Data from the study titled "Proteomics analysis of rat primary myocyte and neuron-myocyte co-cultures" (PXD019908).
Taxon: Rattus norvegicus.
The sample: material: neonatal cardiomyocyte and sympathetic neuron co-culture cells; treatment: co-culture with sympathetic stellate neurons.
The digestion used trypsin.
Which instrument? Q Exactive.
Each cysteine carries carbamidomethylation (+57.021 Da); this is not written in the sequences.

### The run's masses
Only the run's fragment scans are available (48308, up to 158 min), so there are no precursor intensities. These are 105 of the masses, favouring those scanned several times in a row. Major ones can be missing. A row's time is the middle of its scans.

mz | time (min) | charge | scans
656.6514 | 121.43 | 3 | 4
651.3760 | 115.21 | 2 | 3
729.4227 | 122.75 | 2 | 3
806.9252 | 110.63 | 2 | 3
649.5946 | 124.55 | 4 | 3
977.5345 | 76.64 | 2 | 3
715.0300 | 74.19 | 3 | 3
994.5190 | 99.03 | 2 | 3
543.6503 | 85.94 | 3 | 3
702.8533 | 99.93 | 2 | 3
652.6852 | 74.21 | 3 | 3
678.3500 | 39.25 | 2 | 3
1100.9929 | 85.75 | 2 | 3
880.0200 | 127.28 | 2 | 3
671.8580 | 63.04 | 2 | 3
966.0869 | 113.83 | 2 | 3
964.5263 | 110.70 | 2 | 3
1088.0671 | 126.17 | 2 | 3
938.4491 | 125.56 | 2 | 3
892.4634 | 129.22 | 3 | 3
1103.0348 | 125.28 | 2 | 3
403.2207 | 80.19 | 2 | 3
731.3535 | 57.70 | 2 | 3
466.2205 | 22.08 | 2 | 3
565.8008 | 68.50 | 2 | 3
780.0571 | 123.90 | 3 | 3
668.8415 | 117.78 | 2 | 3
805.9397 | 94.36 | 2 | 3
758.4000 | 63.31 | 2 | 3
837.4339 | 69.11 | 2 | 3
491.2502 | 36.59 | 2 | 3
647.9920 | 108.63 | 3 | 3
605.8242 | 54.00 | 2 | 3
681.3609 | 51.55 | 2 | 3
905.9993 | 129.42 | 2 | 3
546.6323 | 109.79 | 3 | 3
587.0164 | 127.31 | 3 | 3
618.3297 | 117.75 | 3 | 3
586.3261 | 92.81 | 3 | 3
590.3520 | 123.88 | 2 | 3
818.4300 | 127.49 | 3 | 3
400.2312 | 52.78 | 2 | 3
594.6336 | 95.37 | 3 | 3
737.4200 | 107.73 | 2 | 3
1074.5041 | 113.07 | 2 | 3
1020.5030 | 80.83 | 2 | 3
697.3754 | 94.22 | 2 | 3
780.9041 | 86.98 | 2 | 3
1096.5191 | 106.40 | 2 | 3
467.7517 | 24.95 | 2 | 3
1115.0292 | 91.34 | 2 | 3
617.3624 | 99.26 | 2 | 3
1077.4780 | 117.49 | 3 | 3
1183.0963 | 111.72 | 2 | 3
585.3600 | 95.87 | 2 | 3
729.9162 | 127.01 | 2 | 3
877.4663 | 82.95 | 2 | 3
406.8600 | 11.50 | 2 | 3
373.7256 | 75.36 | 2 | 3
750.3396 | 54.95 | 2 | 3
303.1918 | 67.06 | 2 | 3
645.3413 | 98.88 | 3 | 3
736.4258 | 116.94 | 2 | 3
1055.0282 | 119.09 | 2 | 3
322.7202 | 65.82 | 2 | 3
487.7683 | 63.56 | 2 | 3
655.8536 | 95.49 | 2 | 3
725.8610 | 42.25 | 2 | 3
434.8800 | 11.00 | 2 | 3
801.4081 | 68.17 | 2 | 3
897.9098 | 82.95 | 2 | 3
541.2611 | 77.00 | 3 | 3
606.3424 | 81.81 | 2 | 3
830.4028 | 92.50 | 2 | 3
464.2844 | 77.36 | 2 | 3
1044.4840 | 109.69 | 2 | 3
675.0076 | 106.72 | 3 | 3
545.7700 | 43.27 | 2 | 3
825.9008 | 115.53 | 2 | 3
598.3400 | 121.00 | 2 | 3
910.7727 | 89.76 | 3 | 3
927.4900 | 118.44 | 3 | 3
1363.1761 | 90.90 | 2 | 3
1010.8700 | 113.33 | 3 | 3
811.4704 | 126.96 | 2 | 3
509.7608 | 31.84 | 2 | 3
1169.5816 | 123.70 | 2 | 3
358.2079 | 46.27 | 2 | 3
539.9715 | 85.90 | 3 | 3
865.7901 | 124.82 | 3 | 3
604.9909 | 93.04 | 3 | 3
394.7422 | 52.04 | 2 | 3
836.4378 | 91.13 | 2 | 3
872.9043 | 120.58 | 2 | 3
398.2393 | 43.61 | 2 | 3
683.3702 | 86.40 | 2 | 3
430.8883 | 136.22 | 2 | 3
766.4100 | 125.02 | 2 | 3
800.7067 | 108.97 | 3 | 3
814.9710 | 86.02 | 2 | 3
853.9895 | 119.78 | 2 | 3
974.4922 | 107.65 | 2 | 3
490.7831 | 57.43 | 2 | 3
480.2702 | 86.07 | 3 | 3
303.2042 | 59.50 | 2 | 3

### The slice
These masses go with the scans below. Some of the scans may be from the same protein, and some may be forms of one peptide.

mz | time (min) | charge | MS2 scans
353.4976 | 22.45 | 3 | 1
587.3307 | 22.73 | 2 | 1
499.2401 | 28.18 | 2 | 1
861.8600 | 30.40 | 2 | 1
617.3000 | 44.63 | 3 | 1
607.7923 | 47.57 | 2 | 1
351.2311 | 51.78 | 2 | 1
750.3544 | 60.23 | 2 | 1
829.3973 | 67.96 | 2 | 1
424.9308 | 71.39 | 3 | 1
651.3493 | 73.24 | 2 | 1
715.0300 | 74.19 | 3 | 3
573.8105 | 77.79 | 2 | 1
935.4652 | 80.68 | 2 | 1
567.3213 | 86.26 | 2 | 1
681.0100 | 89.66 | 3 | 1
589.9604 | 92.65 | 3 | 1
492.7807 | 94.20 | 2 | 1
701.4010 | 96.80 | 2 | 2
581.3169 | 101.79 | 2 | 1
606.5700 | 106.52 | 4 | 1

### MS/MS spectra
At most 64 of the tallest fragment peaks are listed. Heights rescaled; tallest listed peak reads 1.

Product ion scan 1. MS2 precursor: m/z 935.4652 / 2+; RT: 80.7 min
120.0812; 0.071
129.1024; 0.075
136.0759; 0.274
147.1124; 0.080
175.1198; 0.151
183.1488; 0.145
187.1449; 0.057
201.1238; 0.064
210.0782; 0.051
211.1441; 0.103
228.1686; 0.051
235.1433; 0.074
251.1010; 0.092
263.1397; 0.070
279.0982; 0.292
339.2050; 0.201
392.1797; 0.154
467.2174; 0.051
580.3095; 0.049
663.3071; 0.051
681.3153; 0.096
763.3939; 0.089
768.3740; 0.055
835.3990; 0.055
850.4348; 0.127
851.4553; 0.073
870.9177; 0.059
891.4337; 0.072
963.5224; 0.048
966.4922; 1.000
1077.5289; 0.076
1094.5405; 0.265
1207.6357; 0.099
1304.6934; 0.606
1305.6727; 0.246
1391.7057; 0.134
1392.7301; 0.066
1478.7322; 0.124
Assignment: YDLSSPIQPTSTLYER
Probability: 0.99
Peak identities: 175.1198 y1, 467.2174 y3, 580.3095 y4, 768.3740 y6, 966.4922 y8, 1094.5405 y9, 1207.6357 y10, 1304.6934 y11, 1391.7057 y12, 1478.7322 y13, 279.0982 b2, 392.1797 b3, 663.3071 b6, 1077.5289 y9-NH3, 251.1010 a2, 183.1488 internal PI-CO, 201.1238 internal LS, 211.1441 internal PI, 339.2050 internal PIQ, 136.0759 immonium Y

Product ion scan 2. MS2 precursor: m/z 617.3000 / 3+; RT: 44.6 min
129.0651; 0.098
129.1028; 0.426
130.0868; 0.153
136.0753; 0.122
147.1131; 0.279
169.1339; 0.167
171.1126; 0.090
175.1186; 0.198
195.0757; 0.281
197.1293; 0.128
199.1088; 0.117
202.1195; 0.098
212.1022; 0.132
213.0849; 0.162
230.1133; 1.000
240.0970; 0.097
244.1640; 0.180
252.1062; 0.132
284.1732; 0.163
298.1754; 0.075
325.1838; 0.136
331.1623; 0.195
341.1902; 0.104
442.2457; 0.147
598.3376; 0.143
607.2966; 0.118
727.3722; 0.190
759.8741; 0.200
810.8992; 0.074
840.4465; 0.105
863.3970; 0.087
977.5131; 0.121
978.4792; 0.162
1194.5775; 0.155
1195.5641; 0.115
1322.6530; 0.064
Assignment: TQTPVQGCHLEGVTGHK as its M+1 isotope
Probability: 0.45
Alternatives: TQTPVQ(deam)GCHLEGVTGHK - 0.40
The 1 Da shift has two readings: isotope or deamidation.
Peak identities, assuming the first: 147.1131 y1, 284.1732 y2, 341.1902 y3, 442.2457 y4, 598.3376 y6, 727.3722 y7, 840.4465 y8, 977.5131 y9, 1194.5775 y11, 1322.6530 y12, 759.8741 y14²⁺, 230.1133 b2, 331.1623 b3, 129.1028 y1-H2O, 130.0868 y1-NH3, 212.1022 b2-H2O, 213.0849 b2-NH3, 202.1195 a2, 169.1339 internal PV-CO, 171.1126 internal TP-CO, 197.1293 internal PV, 199.1088 internal TP, 298.1754 internal TPV

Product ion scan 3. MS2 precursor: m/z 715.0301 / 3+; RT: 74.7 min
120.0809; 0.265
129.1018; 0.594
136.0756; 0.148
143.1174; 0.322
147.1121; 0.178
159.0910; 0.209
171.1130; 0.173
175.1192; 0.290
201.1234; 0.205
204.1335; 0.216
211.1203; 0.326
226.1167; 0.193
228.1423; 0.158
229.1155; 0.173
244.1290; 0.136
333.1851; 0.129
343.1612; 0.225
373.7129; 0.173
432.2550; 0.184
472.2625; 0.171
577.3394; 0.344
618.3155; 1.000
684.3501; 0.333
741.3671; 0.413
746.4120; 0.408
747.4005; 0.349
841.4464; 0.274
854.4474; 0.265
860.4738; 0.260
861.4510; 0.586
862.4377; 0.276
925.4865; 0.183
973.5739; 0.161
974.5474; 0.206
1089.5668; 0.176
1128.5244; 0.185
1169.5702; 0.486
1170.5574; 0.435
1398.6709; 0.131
Assignment: ARPFPDGLAEDIDKGEVSAR
Probability: 0.99
Peak identities: 175.1192 y1, 333.1851 y3, 432.2550 y4, 618.3155 y6, 746.4120 y7, 373.7129 y7²⁺, 861.4510 y8, 1089.5668 y10, 228.1423 b2, 472.2625 b4, 684.3501 b6, 741.3671 b7, 854.4474 b8, 925.4865 b9, 1169.5702 b11, 211.1203 b2-NH3, 143.1174 internal GL-CO, 171.1130 internal GL, 201.1234 internal DI-CO, 229.1155 internal DI, 244.1290 internal DK, 120.0809 immonium F

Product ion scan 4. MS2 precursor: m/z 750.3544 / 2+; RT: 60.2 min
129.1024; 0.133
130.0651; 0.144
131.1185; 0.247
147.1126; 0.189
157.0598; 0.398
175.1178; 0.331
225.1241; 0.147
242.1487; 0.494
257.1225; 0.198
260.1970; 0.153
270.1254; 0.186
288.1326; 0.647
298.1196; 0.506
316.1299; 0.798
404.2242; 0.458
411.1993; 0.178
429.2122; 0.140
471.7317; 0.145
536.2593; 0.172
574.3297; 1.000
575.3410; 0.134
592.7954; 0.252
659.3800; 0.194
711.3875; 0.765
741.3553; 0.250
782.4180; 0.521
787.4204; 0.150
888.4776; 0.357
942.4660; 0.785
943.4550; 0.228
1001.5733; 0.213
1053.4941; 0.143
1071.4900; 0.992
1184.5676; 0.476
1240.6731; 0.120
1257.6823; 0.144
Assignment: EWIECAHGIGATR
Probability: 0.99
Peak identities: 175.1178 y1, 404.2242 y4, 574.3297 y6, 711.3875 y7, 782.4180 y8, 942.4660 y9, 471.7317 y9²⁺, 1071.4900 y10, 536.2593 y10²⁺, 1184.5676 y11, 592.7954 y11²⁺, 316.1299 b2, 429.2122 b3, 1053.4941 y10-H2O, 298.1196 b2-H2O, 411.1993 b3-H2O, 288.1326 a2, 741.3553 prec-H2O²⁺, 242.1487 internal IGA

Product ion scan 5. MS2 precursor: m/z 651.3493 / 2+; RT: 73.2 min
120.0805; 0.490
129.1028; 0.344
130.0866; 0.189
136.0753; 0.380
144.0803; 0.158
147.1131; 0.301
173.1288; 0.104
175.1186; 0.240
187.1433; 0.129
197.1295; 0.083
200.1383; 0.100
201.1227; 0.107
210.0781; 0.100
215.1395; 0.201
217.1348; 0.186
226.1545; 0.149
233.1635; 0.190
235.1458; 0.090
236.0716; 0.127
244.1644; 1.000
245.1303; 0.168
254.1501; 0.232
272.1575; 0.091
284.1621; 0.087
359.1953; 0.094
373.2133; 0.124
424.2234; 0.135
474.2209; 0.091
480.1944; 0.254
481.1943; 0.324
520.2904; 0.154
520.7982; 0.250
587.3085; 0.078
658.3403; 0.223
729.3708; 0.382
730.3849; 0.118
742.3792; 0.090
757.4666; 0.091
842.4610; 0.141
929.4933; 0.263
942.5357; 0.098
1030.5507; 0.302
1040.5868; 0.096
Assignment: GTITSIAALDDPK
Probability: 0.99
Peak identities: 147.1131 y1, 244.1644 y2, 359.1953 y3, 474.2209 y4, 587.3085 y5, 658.3403 y6, 729.3708 y7, 842.4610 y8, 929.4933 y9, 1030.5507 y10, 272.1575 b3, 373.2133 b4, 129.1028 y1-H2O, 130.0866 y1-NH3, 226.1545 y2-H2O, 254.1501 b3-H2O, 173.1288 internal SI-CO, 187.1433 internal TI-CO, 197.1295 internal TI-H2O, 201.1227 internal SI, 215.1395 internal TI

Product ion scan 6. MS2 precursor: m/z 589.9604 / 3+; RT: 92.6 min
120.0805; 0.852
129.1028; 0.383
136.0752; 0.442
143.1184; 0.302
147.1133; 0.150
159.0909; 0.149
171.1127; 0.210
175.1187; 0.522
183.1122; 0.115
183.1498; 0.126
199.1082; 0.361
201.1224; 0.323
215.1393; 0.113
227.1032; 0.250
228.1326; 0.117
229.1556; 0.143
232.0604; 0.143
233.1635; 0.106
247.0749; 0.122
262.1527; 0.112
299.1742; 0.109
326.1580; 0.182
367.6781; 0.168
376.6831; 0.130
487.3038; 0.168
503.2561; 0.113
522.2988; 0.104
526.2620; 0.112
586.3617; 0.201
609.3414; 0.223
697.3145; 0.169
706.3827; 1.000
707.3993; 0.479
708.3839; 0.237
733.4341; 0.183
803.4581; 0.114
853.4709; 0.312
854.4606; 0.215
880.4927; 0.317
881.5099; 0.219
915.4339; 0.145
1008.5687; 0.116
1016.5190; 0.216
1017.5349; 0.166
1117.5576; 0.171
Assignment: PESSLHTYFPSFLSR
Probability: 0.99
Peak identities: 175.1187 y1, 262.1527 y2, 522.2988 y4, 609.3414 y5, 706.3827 y6, 853.4709 y7, 1016.5190 y8, 1117.5576 y9, 227.1032 b2, 326.1580 b6²⁺, 376.6831 b7²⁺, 915.4339 b8, 697.3145 b12²⁺, 367.6781 b7-H2O²⁺, 199.1082 a2, 183.1122 internal SL-H2O, 201.1224 internal SL, 120.0805 immonium F, 136.0752 immonium Y

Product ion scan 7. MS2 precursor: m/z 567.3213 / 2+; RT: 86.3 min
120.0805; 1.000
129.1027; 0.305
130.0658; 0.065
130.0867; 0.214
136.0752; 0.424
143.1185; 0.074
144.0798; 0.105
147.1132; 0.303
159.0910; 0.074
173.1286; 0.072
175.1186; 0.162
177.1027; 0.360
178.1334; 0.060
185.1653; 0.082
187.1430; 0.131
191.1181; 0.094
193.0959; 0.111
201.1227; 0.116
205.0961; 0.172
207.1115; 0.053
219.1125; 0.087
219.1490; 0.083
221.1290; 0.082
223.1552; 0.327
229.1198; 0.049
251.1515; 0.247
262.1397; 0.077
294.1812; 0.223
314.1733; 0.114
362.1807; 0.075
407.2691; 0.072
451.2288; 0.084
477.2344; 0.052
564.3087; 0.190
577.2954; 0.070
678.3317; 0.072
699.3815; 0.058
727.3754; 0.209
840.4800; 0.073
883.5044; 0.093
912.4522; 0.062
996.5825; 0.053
Assignment: HLEALYLFK
Probability: 0.99
Peak identities: 147.1132 y1, 294.1812 y2, 407.2691 y3, 883.5044 y7, 996.5825 y8, 251.1515 b2, 451.2288 b4, 564.3087 b5, 727.3754 b6, 129.1027 y1-H2O, 130.0867 y1-NH3, 362.1807 b3-H2O, 223.1552 a2, 699.3815 a6, 314.1733 internal LEA, 477.2344 internal EALY, 120.0805 immonium F, 136.0752 immonium Y

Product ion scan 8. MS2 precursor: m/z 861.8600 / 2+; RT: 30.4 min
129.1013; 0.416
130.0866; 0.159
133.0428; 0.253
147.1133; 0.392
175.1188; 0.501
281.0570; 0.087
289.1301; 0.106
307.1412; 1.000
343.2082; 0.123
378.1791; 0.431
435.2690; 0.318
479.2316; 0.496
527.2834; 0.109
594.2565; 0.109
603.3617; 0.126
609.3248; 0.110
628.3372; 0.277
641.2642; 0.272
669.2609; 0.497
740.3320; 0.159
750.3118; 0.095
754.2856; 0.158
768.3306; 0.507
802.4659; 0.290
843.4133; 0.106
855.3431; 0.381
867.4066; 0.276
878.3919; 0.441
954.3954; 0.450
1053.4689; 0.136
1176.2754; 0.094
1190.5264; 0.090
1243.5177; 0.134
Assignment: GSGSNEHVVTCDTACK as its M+1 isotope
Probability: 0.99
Peak identities: 147.1133 y1, 307.1412 y2, 378.1791 y3, 479.2316 y4, 594.2565 y5, 754.2856 y6, 855.3431 y7, 954.3954 y8, 1053.4689 y9, 1190.5264 y10, 669.2609 b7, 768.3306 b8, 867.4066 b9, 1243.5177 b12, 129.1013 y1-H2O, 130.0866 y1-NH3, 750.3118 b8-H2O, 641.2642 a7, 740.3320 a8, 133.0428 immonium C(cam)

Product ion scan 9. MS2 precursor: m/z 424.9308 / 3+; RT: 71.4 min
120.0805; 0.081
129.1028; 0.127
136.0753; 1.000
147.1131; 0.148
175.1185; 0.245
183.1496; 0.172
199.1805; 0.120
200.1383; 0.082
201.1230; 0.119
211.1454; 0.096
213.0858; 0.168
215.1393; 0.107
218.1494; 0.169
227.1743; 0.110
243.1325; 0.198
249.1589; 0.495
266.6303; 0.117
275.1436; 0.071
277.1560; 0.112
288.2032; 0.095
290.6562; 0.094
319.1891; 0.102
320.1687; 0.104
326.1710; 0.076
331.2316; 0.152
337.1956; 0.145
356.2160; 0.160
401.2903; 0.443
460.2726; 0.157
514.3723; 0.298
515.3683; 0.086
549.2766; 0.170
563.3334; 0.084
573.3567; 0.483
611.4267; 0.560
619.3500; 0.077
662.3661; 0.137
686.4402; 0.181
Assignment: KAHPDLPILIR
Probability: 0.99
Peak identities: 175.1185 y1, 288.2032 y2, 401.2903 y3, 514.3723 y4, 611.4267 y5, 200.1383 b2, 337.1956 b3, 549.2766 b5, 275.1436 b5²⁺, 662.3661 b6, 319.1891 b3-H2O, 320.1687 b3-NH3, 266.6303 b5-NH3²⁺, 326.1710 internal PDL

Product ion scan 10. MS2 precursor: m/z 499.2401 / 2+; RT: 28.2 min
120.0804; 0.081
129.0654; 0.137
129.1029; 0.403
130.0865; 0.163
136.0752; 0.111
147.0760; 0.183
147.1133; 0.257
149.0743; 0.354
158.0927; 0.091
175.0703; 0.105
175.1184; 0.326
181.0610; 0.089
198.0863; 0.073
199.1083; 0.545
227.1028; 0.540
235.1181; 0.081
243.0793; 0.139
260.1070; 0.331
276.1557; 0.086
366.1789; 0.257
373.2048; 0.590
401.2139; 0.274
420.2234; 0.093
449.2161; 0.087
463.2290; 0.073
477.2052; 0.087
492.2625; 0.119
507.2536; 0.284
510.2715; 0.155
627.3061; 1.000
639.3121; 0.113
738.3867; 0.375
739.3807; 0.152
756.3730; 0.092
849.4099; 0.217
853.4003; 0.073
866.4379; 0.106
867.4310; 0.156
Assignment: MQVEHPEK
Probability: 0.99
Peak identities: 147.1133 y1, 276.1557 y2, 373.2048 y3, 510.2715 y4, 639.3121 y5, 738.3867 y6, 866.4379 y7, 260.1070 b2, 129.1029 y1-H2O, 130.0865 y1-NH3, 492.2625 y4-H2O, 849.4099 y7-NH3, 243.0793 b2-NH3, 366.1789 internal VEH, 463.2290 internal VEHP

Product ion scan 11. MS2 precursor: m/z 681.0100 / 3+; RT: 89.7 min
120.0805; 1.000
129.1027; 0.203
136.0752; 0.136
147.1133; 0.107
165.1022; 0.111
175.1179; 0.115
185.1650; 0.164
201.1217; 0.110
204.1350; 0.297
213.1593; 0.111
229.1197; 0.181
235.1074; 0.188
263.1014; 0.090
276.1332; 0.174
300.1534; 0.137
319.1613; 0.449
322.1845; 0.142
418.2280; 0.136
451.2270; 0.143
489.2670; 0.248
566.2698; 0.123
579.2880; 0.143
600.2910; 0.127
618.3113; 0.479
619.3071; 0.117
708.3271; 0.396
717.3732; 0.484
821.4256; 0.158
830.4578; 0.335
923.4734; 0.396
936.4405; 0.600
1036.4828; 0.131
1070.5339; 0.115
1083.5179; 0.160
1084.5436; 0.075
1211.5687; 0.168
Assignment: ALHEQEIDFQLVEAVDGK
Probability: 0.99
Peak identities: 147.1133 y1, 204.1350 y2, 319.1613 y3, 418.2280 y4, 489.2670 y5, 618.3113 y6, 717.3732 y7, 830.4578 y8, 322.1845 b3, 451.2270 b4, 579.2880 b5, 708.3271 b6, 821.4256 b7, 936.4405 b8, 1083.5179 b9, 1211.5687 b10, 129.1027 y1-H2O, 600.2910 y6-H2O, 185.1650 internal LV-CO, 201.1217 internal ID-CO, 213.1593 internal LV, 229.1197 internal ID, 235.1074 internal DF-CO, 263.1014 internal DF, 276.1332 internal FQ, 300.1534 internal VEA, 120.0805 immonium F

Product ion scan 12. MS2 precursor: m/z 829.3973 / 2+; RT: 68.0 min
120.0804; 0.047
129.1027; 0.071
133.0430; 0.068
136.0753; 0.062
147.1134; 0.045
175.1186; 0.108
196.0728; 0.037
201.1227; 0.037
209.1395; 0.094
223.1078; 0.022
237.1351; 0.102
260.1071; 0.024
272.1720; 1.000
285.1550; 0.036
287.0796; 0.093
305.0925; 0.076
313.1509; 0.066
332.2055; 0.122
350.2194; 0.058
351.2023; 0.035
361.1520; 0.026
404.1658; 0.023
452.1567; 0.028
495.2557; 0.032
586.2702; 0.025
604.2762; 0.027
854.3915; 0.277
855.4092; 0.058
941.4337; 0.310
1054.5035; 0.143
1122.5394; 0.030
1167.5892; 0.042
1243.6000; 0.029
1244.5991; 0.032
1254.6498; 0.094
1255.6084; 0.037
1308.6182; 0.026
Assignment: GSCVSLLSPSPEGDPR
Probability: 0.99
Peak identities: 175.1186 y1, 272.1720 y2, 854.3915 y8, 941.4337 y9, 1054.5035 y10, 1167.5892 y11, 1254.6498 y12, 305.0925 b3, 404.1658 b4, 604.2762 b6, 287.0796 b3-H2O, 586.2702 b6-H2O, 201.1227 internal SL, 260.1071 internal CV, 133.0430 immonium C(cam)

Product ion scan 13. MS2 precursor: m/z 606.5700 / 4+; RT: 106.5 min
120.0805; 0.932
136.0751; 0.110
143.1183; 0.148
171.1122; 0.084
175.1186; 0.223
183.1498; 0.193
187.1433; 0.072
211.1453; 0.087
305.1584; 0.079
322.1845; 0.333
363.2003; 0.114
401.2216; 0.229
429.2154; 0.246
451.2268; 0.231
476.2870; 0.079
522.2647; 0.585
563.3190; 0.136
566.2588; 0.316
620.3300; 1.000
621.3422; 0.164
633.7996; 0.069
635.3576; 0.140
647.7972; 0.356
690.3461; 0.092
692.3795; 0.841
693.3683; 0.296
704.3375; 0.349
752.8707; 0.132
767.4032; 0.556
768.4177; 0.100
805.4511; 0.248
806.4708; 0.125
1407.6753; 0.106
Assignment: LPFNEGIVLDEKTFQGALEFR
Probability: 0.90
Alternatives: IANDHSLNHEYLPILGLAEFR as its M+1 isotope - 0.05
The fragments do not clearly separate these candidates.
Peak identities, assuming the first: 175.1186 y1, 322.1845 y2, 451.2268 y3, 635.3576 y5, 692.3795 y6, 211.1453 b2, 305.1584 y2-NH3, 183.1498 a2, 120.0805 immonium F

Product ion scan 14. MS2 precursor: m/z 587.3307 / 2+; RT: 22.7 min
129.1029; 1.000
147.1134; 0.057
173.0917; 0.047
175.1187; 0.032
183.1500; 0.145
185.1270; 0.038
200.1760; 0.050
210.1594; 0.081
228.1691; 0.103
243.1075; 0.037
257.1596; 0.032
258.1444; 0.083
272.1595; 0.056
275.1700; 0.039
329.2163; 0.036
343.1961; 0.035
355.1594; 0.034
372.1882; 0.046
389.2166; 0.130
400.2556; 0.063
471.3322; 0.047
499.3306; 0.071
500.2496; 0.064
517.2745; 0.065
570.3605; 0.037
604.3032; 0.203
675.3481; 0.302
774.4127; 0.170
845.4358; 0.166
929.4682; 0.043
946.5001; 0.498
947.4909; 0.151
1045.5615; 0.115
Assignment: KVTAVASQNQK
Probability: 0.99
Peak identities: 147.1134 y1, 275.1700 y2, 389.2166 y3, 517.2745 y4, 604.3032 y5, 675.3481 y6, 774.4127 y7, 845.4358 y8, 946.5001 y9, 1045.5615 y10, 228.1691 b2, 329.2163 b3, 400.2556 b4, 499.3306 b5, 570.3605 b6, 129.1029 y1-H2O, 257.1596 y2-H2O, 258.1444 y2-NH3, 372.1882 y3-NH3, 500.2496 y4-NH3, 929.4682 y9-NH3, 210.1594 b2-H2O, 200.1760 a2, 471.3322 a5, 173.0917 internal TA, 243.1075 internal QN, 272.1595 internal VTA, 343.1961 internal TAVA

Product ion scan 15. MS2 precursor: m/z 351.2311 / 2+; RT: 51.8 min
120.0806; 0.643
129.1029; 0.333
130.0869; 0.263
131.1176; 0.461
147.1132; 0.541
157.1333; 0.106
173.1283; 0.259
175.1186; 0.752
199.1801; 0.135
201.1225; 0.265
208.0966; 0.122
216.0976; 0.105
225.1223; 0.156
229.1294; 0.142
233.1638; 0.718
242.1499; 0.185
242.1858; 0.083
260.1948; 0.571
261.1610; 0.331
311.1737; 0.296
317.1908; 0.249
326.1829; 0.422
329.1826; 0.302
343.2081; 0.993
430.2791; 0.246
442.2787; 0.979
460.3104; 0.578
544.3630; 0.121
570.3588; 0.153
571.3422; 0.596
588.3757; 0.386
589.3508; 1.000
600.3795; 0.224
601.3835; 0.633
Assignment: IAGSIIK
Probability: 0.98
Peak identities: 147.1132 y1, 260.1948 y2, 460.3104 y4, 588.3757 y6, 242.1499 b3, 329.1826 b4, 129.1029 y1-H2O, 130.0869 y1-NH3, 242.1858 y2-H2O, 570.3588 y6-H2O, 571.3422 y6-NH3, 311.1737 b4-H2O, 157.1333 a2, 216.0976 internal AGS

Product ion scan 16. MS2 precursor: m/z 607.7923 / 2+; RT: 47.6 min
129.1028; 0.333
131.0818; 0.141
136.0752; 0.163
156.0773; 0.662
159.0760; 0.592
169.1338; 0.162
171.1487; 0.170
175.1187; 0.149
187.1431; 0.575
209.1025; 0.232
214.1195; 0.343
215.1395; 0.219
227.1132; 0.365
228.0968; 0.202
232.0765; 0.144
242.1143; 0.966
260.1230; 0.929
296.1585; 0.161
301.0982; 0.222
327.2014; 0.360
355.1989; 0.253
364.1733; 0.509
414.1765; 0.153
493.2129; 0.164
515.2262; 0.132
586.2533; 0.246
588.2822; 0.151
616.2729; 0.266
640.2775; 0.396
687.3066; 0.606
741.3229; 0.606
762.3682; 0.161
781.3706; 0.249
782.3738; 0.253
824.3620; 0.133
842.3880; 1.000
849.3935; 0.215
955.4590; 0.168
Assignment: TGTITTFEHAH
Probability: 0.99
Peak identities: 156.0773 y1, 227.1132 y2, 364.1733 y3, 493.2129 y4, 640.2775 y5, 741.3229 y6, 842.3880 y7, 955.4590 y8, 159.0760 b2, 260.1230 b3, 209.1025 y2-H2O, 824.3620 y7-H2O, 242.1143 b3-H2O, 355.1989 b4-H2O, 131.0818 a2, 187.1431 internal TI-CO, 215.1395 internal TI, 414.1765 internal FEH, 515.2262 internal TFEH

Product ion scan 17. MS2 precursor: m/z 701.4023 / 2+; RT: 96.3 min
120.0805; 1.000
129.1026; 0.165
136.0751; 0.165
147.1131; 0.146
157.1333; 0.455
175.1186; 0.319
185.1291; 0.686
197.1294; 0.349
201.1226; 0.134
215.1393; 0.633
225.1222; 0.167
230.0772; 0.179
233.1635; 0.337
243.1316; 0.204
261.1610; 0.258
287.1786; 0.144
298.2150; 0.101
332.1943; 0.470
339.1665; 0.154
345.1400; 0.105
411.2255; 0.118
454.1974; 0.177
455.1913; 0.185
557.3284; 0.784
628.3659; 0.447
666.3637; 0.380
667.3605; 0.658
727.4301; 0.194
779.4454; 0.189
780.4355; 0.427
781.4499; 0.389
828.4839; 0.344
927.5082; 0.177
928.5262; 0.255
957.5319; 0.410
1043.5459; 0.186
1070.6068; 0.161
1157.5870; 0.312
Assignment: ALFLETVAPAIEK
Probability: 0.99
Peak identities: 147.1131 y1, 557.3284 y5, 628.3659 y6, 727.4301 y7, 828.4839 y8, 957.5319 y9, 1070.6068 y10, 185.1291 b2, 332.1943 b3, 129.1026 y1-H2O, 157.1333 a2, 201.1226 internal TV, 215.1393 internal LE-CO, 225.1222 internal LE-H2O, 233.1635 internal LF-CO, 243.1316 internal LE, 261.1610 internal LF, 411.2255 internal PAIE, 120.0805 immonium F

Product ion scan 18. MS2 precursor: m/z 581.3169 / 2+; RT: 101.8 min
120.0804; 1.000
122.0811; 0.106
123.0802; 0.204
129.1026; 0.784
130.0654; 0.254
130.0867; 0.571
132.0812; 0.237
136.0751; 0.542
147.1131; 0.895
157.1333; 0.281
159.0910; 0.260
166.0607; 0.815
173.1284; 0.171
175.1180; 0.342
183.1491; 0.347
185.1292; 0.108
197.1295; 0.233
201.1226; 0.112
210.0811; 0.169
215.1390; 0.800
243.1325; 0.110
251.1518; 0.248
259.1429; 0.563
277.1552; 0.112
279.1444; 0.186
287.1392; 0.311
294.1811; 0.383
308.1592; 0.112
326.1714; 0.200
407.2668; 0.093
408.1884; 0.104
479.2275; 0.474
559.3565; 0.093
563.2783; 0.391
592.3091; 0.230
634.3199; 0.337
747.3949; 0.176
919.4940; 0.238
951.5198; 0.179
Relative to scan 7, the neutral mass is about 27.99 Da heavier. The peaks in common include scan 7's y1, y2 and y3. Moved by the same mass: that scan's b2 to 279.1444, b4 to 479.2275, b5 to 592.3091.
Assignment: (fo)-HLEALYLFK
Probability: 0.90
Peak identities: 147.1131 y1, 294.1811 y2, 407.2668 y3, 166.0607 b1, 279.1444 b2, 408.1884 b3, 479.2275 b4, 592.3091 b5, 129.1026 y1-H2O, 130.0867 y1-NH3, 277.1552 y2-NH3, 251.1518 a2, 157.1333 internal AL-CO, 185.1292 internal AL, 215.1390 internal LE-CO, 243.1325 internal LE, 120.0804 immonium F, 136.0751 immonium Y

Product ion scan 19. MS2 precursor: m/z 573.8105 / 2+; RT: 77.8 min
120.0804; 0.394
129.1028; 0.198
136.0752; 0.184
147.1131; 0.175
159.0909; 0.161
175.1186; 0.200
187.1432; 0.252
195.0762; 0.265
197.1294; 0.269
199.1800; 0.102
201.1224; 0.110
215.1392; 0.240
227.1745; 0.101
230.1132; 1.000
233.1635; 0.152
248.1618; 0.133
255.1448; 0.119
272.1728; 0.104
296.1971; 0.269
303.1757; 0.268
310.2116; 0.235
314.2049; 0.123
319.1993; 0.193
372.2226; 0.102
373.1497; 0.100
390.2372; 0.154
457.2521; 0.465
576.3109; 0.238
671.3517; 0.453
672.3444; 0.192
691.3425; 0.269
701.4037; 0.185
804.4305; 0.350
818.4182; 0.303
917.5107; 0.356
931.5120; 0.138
Assignment: TQILDWAATK
Probability: 0.99
Peak identities: 147.1131 y1, 248.1618 y2, 319.1993 y3, 390.2372 y4, 576.3109 y5, 691.3425 y6, 804.4305 y7, 917.5107 y8, 230.1132 b2, 129.1028 y1-H2O, 372.2226 y4-H2O, 373.1497 internal DWA, 159.0909 immonium W

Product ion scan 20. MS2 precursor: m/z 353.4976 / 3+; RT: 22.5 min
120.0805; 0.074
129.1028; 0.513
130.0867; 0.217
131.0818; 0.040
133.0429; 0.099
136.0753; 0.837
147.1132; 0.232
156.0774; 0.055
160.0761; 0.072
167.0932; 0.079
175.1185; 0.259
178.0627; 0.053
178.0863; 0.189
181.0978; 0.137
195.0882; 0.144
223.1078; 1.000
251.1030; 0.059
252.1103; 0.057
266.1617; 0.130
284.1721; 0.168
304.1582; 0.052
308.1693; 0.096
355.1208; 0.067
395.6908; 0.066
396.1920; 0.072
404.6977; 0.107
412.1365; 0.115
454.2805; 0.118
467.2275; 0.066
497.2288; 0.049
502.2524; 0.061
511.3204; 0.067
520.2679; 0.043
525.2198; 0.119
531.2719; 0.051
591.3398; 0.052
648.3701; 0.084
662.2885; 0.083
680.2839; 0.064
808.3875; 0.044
Assignment: SYCGHGIHK
Probability: 0.99
Peak identities: 147.1132 y1, 284.1721 y2, 454.2805 y4, 591.3398 y5, 648.3701 y6, 808.3875 y7, 404.6977 y7²⁺, 251.1030 b2, 129.1028 y1-H2O, 130.0867 y1-NH3, 266.1617 y2-H2O, 396.1920 y7-NH3²⁺, 223.1078 a2, 167.0932 internal GH-CO, 195.0882 internal GH, 252.1103 internal GHG, 355.1208 internal CGH, 133.0429 immonium C(cam), 136.0753 immonium Y

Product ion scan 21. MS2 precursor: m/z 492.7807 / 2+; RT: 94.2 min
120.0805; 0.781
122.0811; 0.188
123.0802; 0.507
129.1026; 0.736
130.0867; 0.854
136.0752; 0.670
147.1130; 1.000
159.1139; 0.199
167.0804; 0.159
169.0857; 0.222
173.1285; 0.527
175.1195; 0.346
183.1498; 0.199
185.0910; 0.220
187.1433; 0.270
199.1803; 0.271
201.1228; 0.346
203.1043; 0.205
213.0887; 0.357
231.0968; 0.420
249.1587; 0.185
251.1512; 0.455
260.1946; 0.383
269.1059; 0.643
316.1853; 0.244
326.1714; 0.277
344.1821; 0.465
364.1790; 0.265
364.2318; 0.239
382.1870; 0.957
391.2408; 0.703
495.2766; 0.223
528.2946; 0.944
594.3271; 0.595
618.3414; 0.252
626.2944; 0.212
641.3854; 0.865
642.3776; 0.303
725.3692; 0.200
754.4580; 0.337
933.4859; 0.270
Assignment: HILTEMLK
Probability: 0.98
Peak identities: 147.1130 y1, 260.1946 y2, 391.2408 y3, 251.1512 b2, 364.2318 b3, 594.3271 b5, 725.3692 b6, 129.1026 y1-H2O, 130.0867 y1-NH3, 326.1714 internal LTE-H2O, 344.1821 internal LTE

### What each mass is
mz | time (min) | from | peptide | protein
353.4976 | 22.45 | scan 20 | SYCGHGIHK | Metap1
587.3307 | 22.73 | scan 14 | KVTAVASQNQK | Tmem214
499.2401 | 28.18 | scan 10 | MQVEHPEK | Colgalt1
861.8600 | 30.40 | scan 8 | GSGSNEHVVTCDTACK as its M+1 isotope | Tmem214
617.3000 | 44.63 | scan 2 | TQTPVQGCHLEGVTGHK as its M+1 isotope (uncertain) | Eng
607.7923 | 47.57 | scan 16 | TGTITTFEHAH | Eef2
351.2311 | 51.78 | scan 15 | IAGSIIK | Fsip2
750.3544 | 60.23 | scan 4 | EWIECAHGIGATR | NADH dehydrogenase [ubiquinone] iron-sulfur protein 5 (A6IS32)
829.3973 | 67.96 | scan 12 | GSCVSLLSPSPEGDPR | Eng
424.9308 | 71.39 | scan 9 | KAHPDLPILIR | Ndufa2
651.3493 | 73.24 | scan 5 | GTITSIAALDDPK | Eng
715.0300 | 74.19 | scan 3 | ARPFPDGLAEDIDKGEVSAR | Eef2
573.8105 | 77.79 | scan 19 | TQILDWAATK | Eng
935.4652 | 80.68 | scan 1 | YDLSSPIQPTSTLYER | Tmem214
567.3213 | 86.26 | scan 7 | HLEALYLFK | Nup98
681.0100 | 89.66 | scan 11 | ALHEQEIDFQLVEAVDGK | Colgalt1
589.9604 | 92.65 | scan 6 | PESSLHTYFPSFLSR | Tmem214
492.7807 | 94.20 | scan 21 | HILTEMLK | Fsip2
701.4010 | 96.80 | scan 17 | ALFLETVAPAIEK | Mrpl41
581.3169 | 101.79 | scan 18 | (fo)-HLEALYLFK | Nup98
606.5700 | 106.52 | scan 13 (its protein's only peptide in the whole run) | LPFNEGIVLDEKTFQGALEFR | Abcb10 (rests on one peptide)

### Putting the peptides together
- Scans 1, 6, 8 and 14: 4 peptides of Transmembrane protein 214 (Tmem214, A1L1L2). These scans cover residues 45-60, 92-102, 356-370 and 452-467 of its 685 residues.
- Scans 2, 5, 12 and 19: 4 peptides of Endoglin (Eng, A0ABK0LGP3). These scans cover residues 292-314, 348-364 and 659-674 of its 798 residues.
- Scans 3 and 16: 2 peptides of Elongation factor 2 (Eef2, P05197). These scans cover residues 482-492 and 606-625 of its 858 residues.
- Scans 10 and 11: 2 peptides of procollagen galactosyltransferase (Colgalt1, A6K9X0). These scans cover residues 356-373 and 467-474 of its 617 residues.
- Scans 15 and 21: 2 peptides of Fibrous sheath-interacting protein 2 (Fsip2, A0ABK0LHF7). These scans cover residues 1105-1112 and 5233-5239 of its 6940 residues.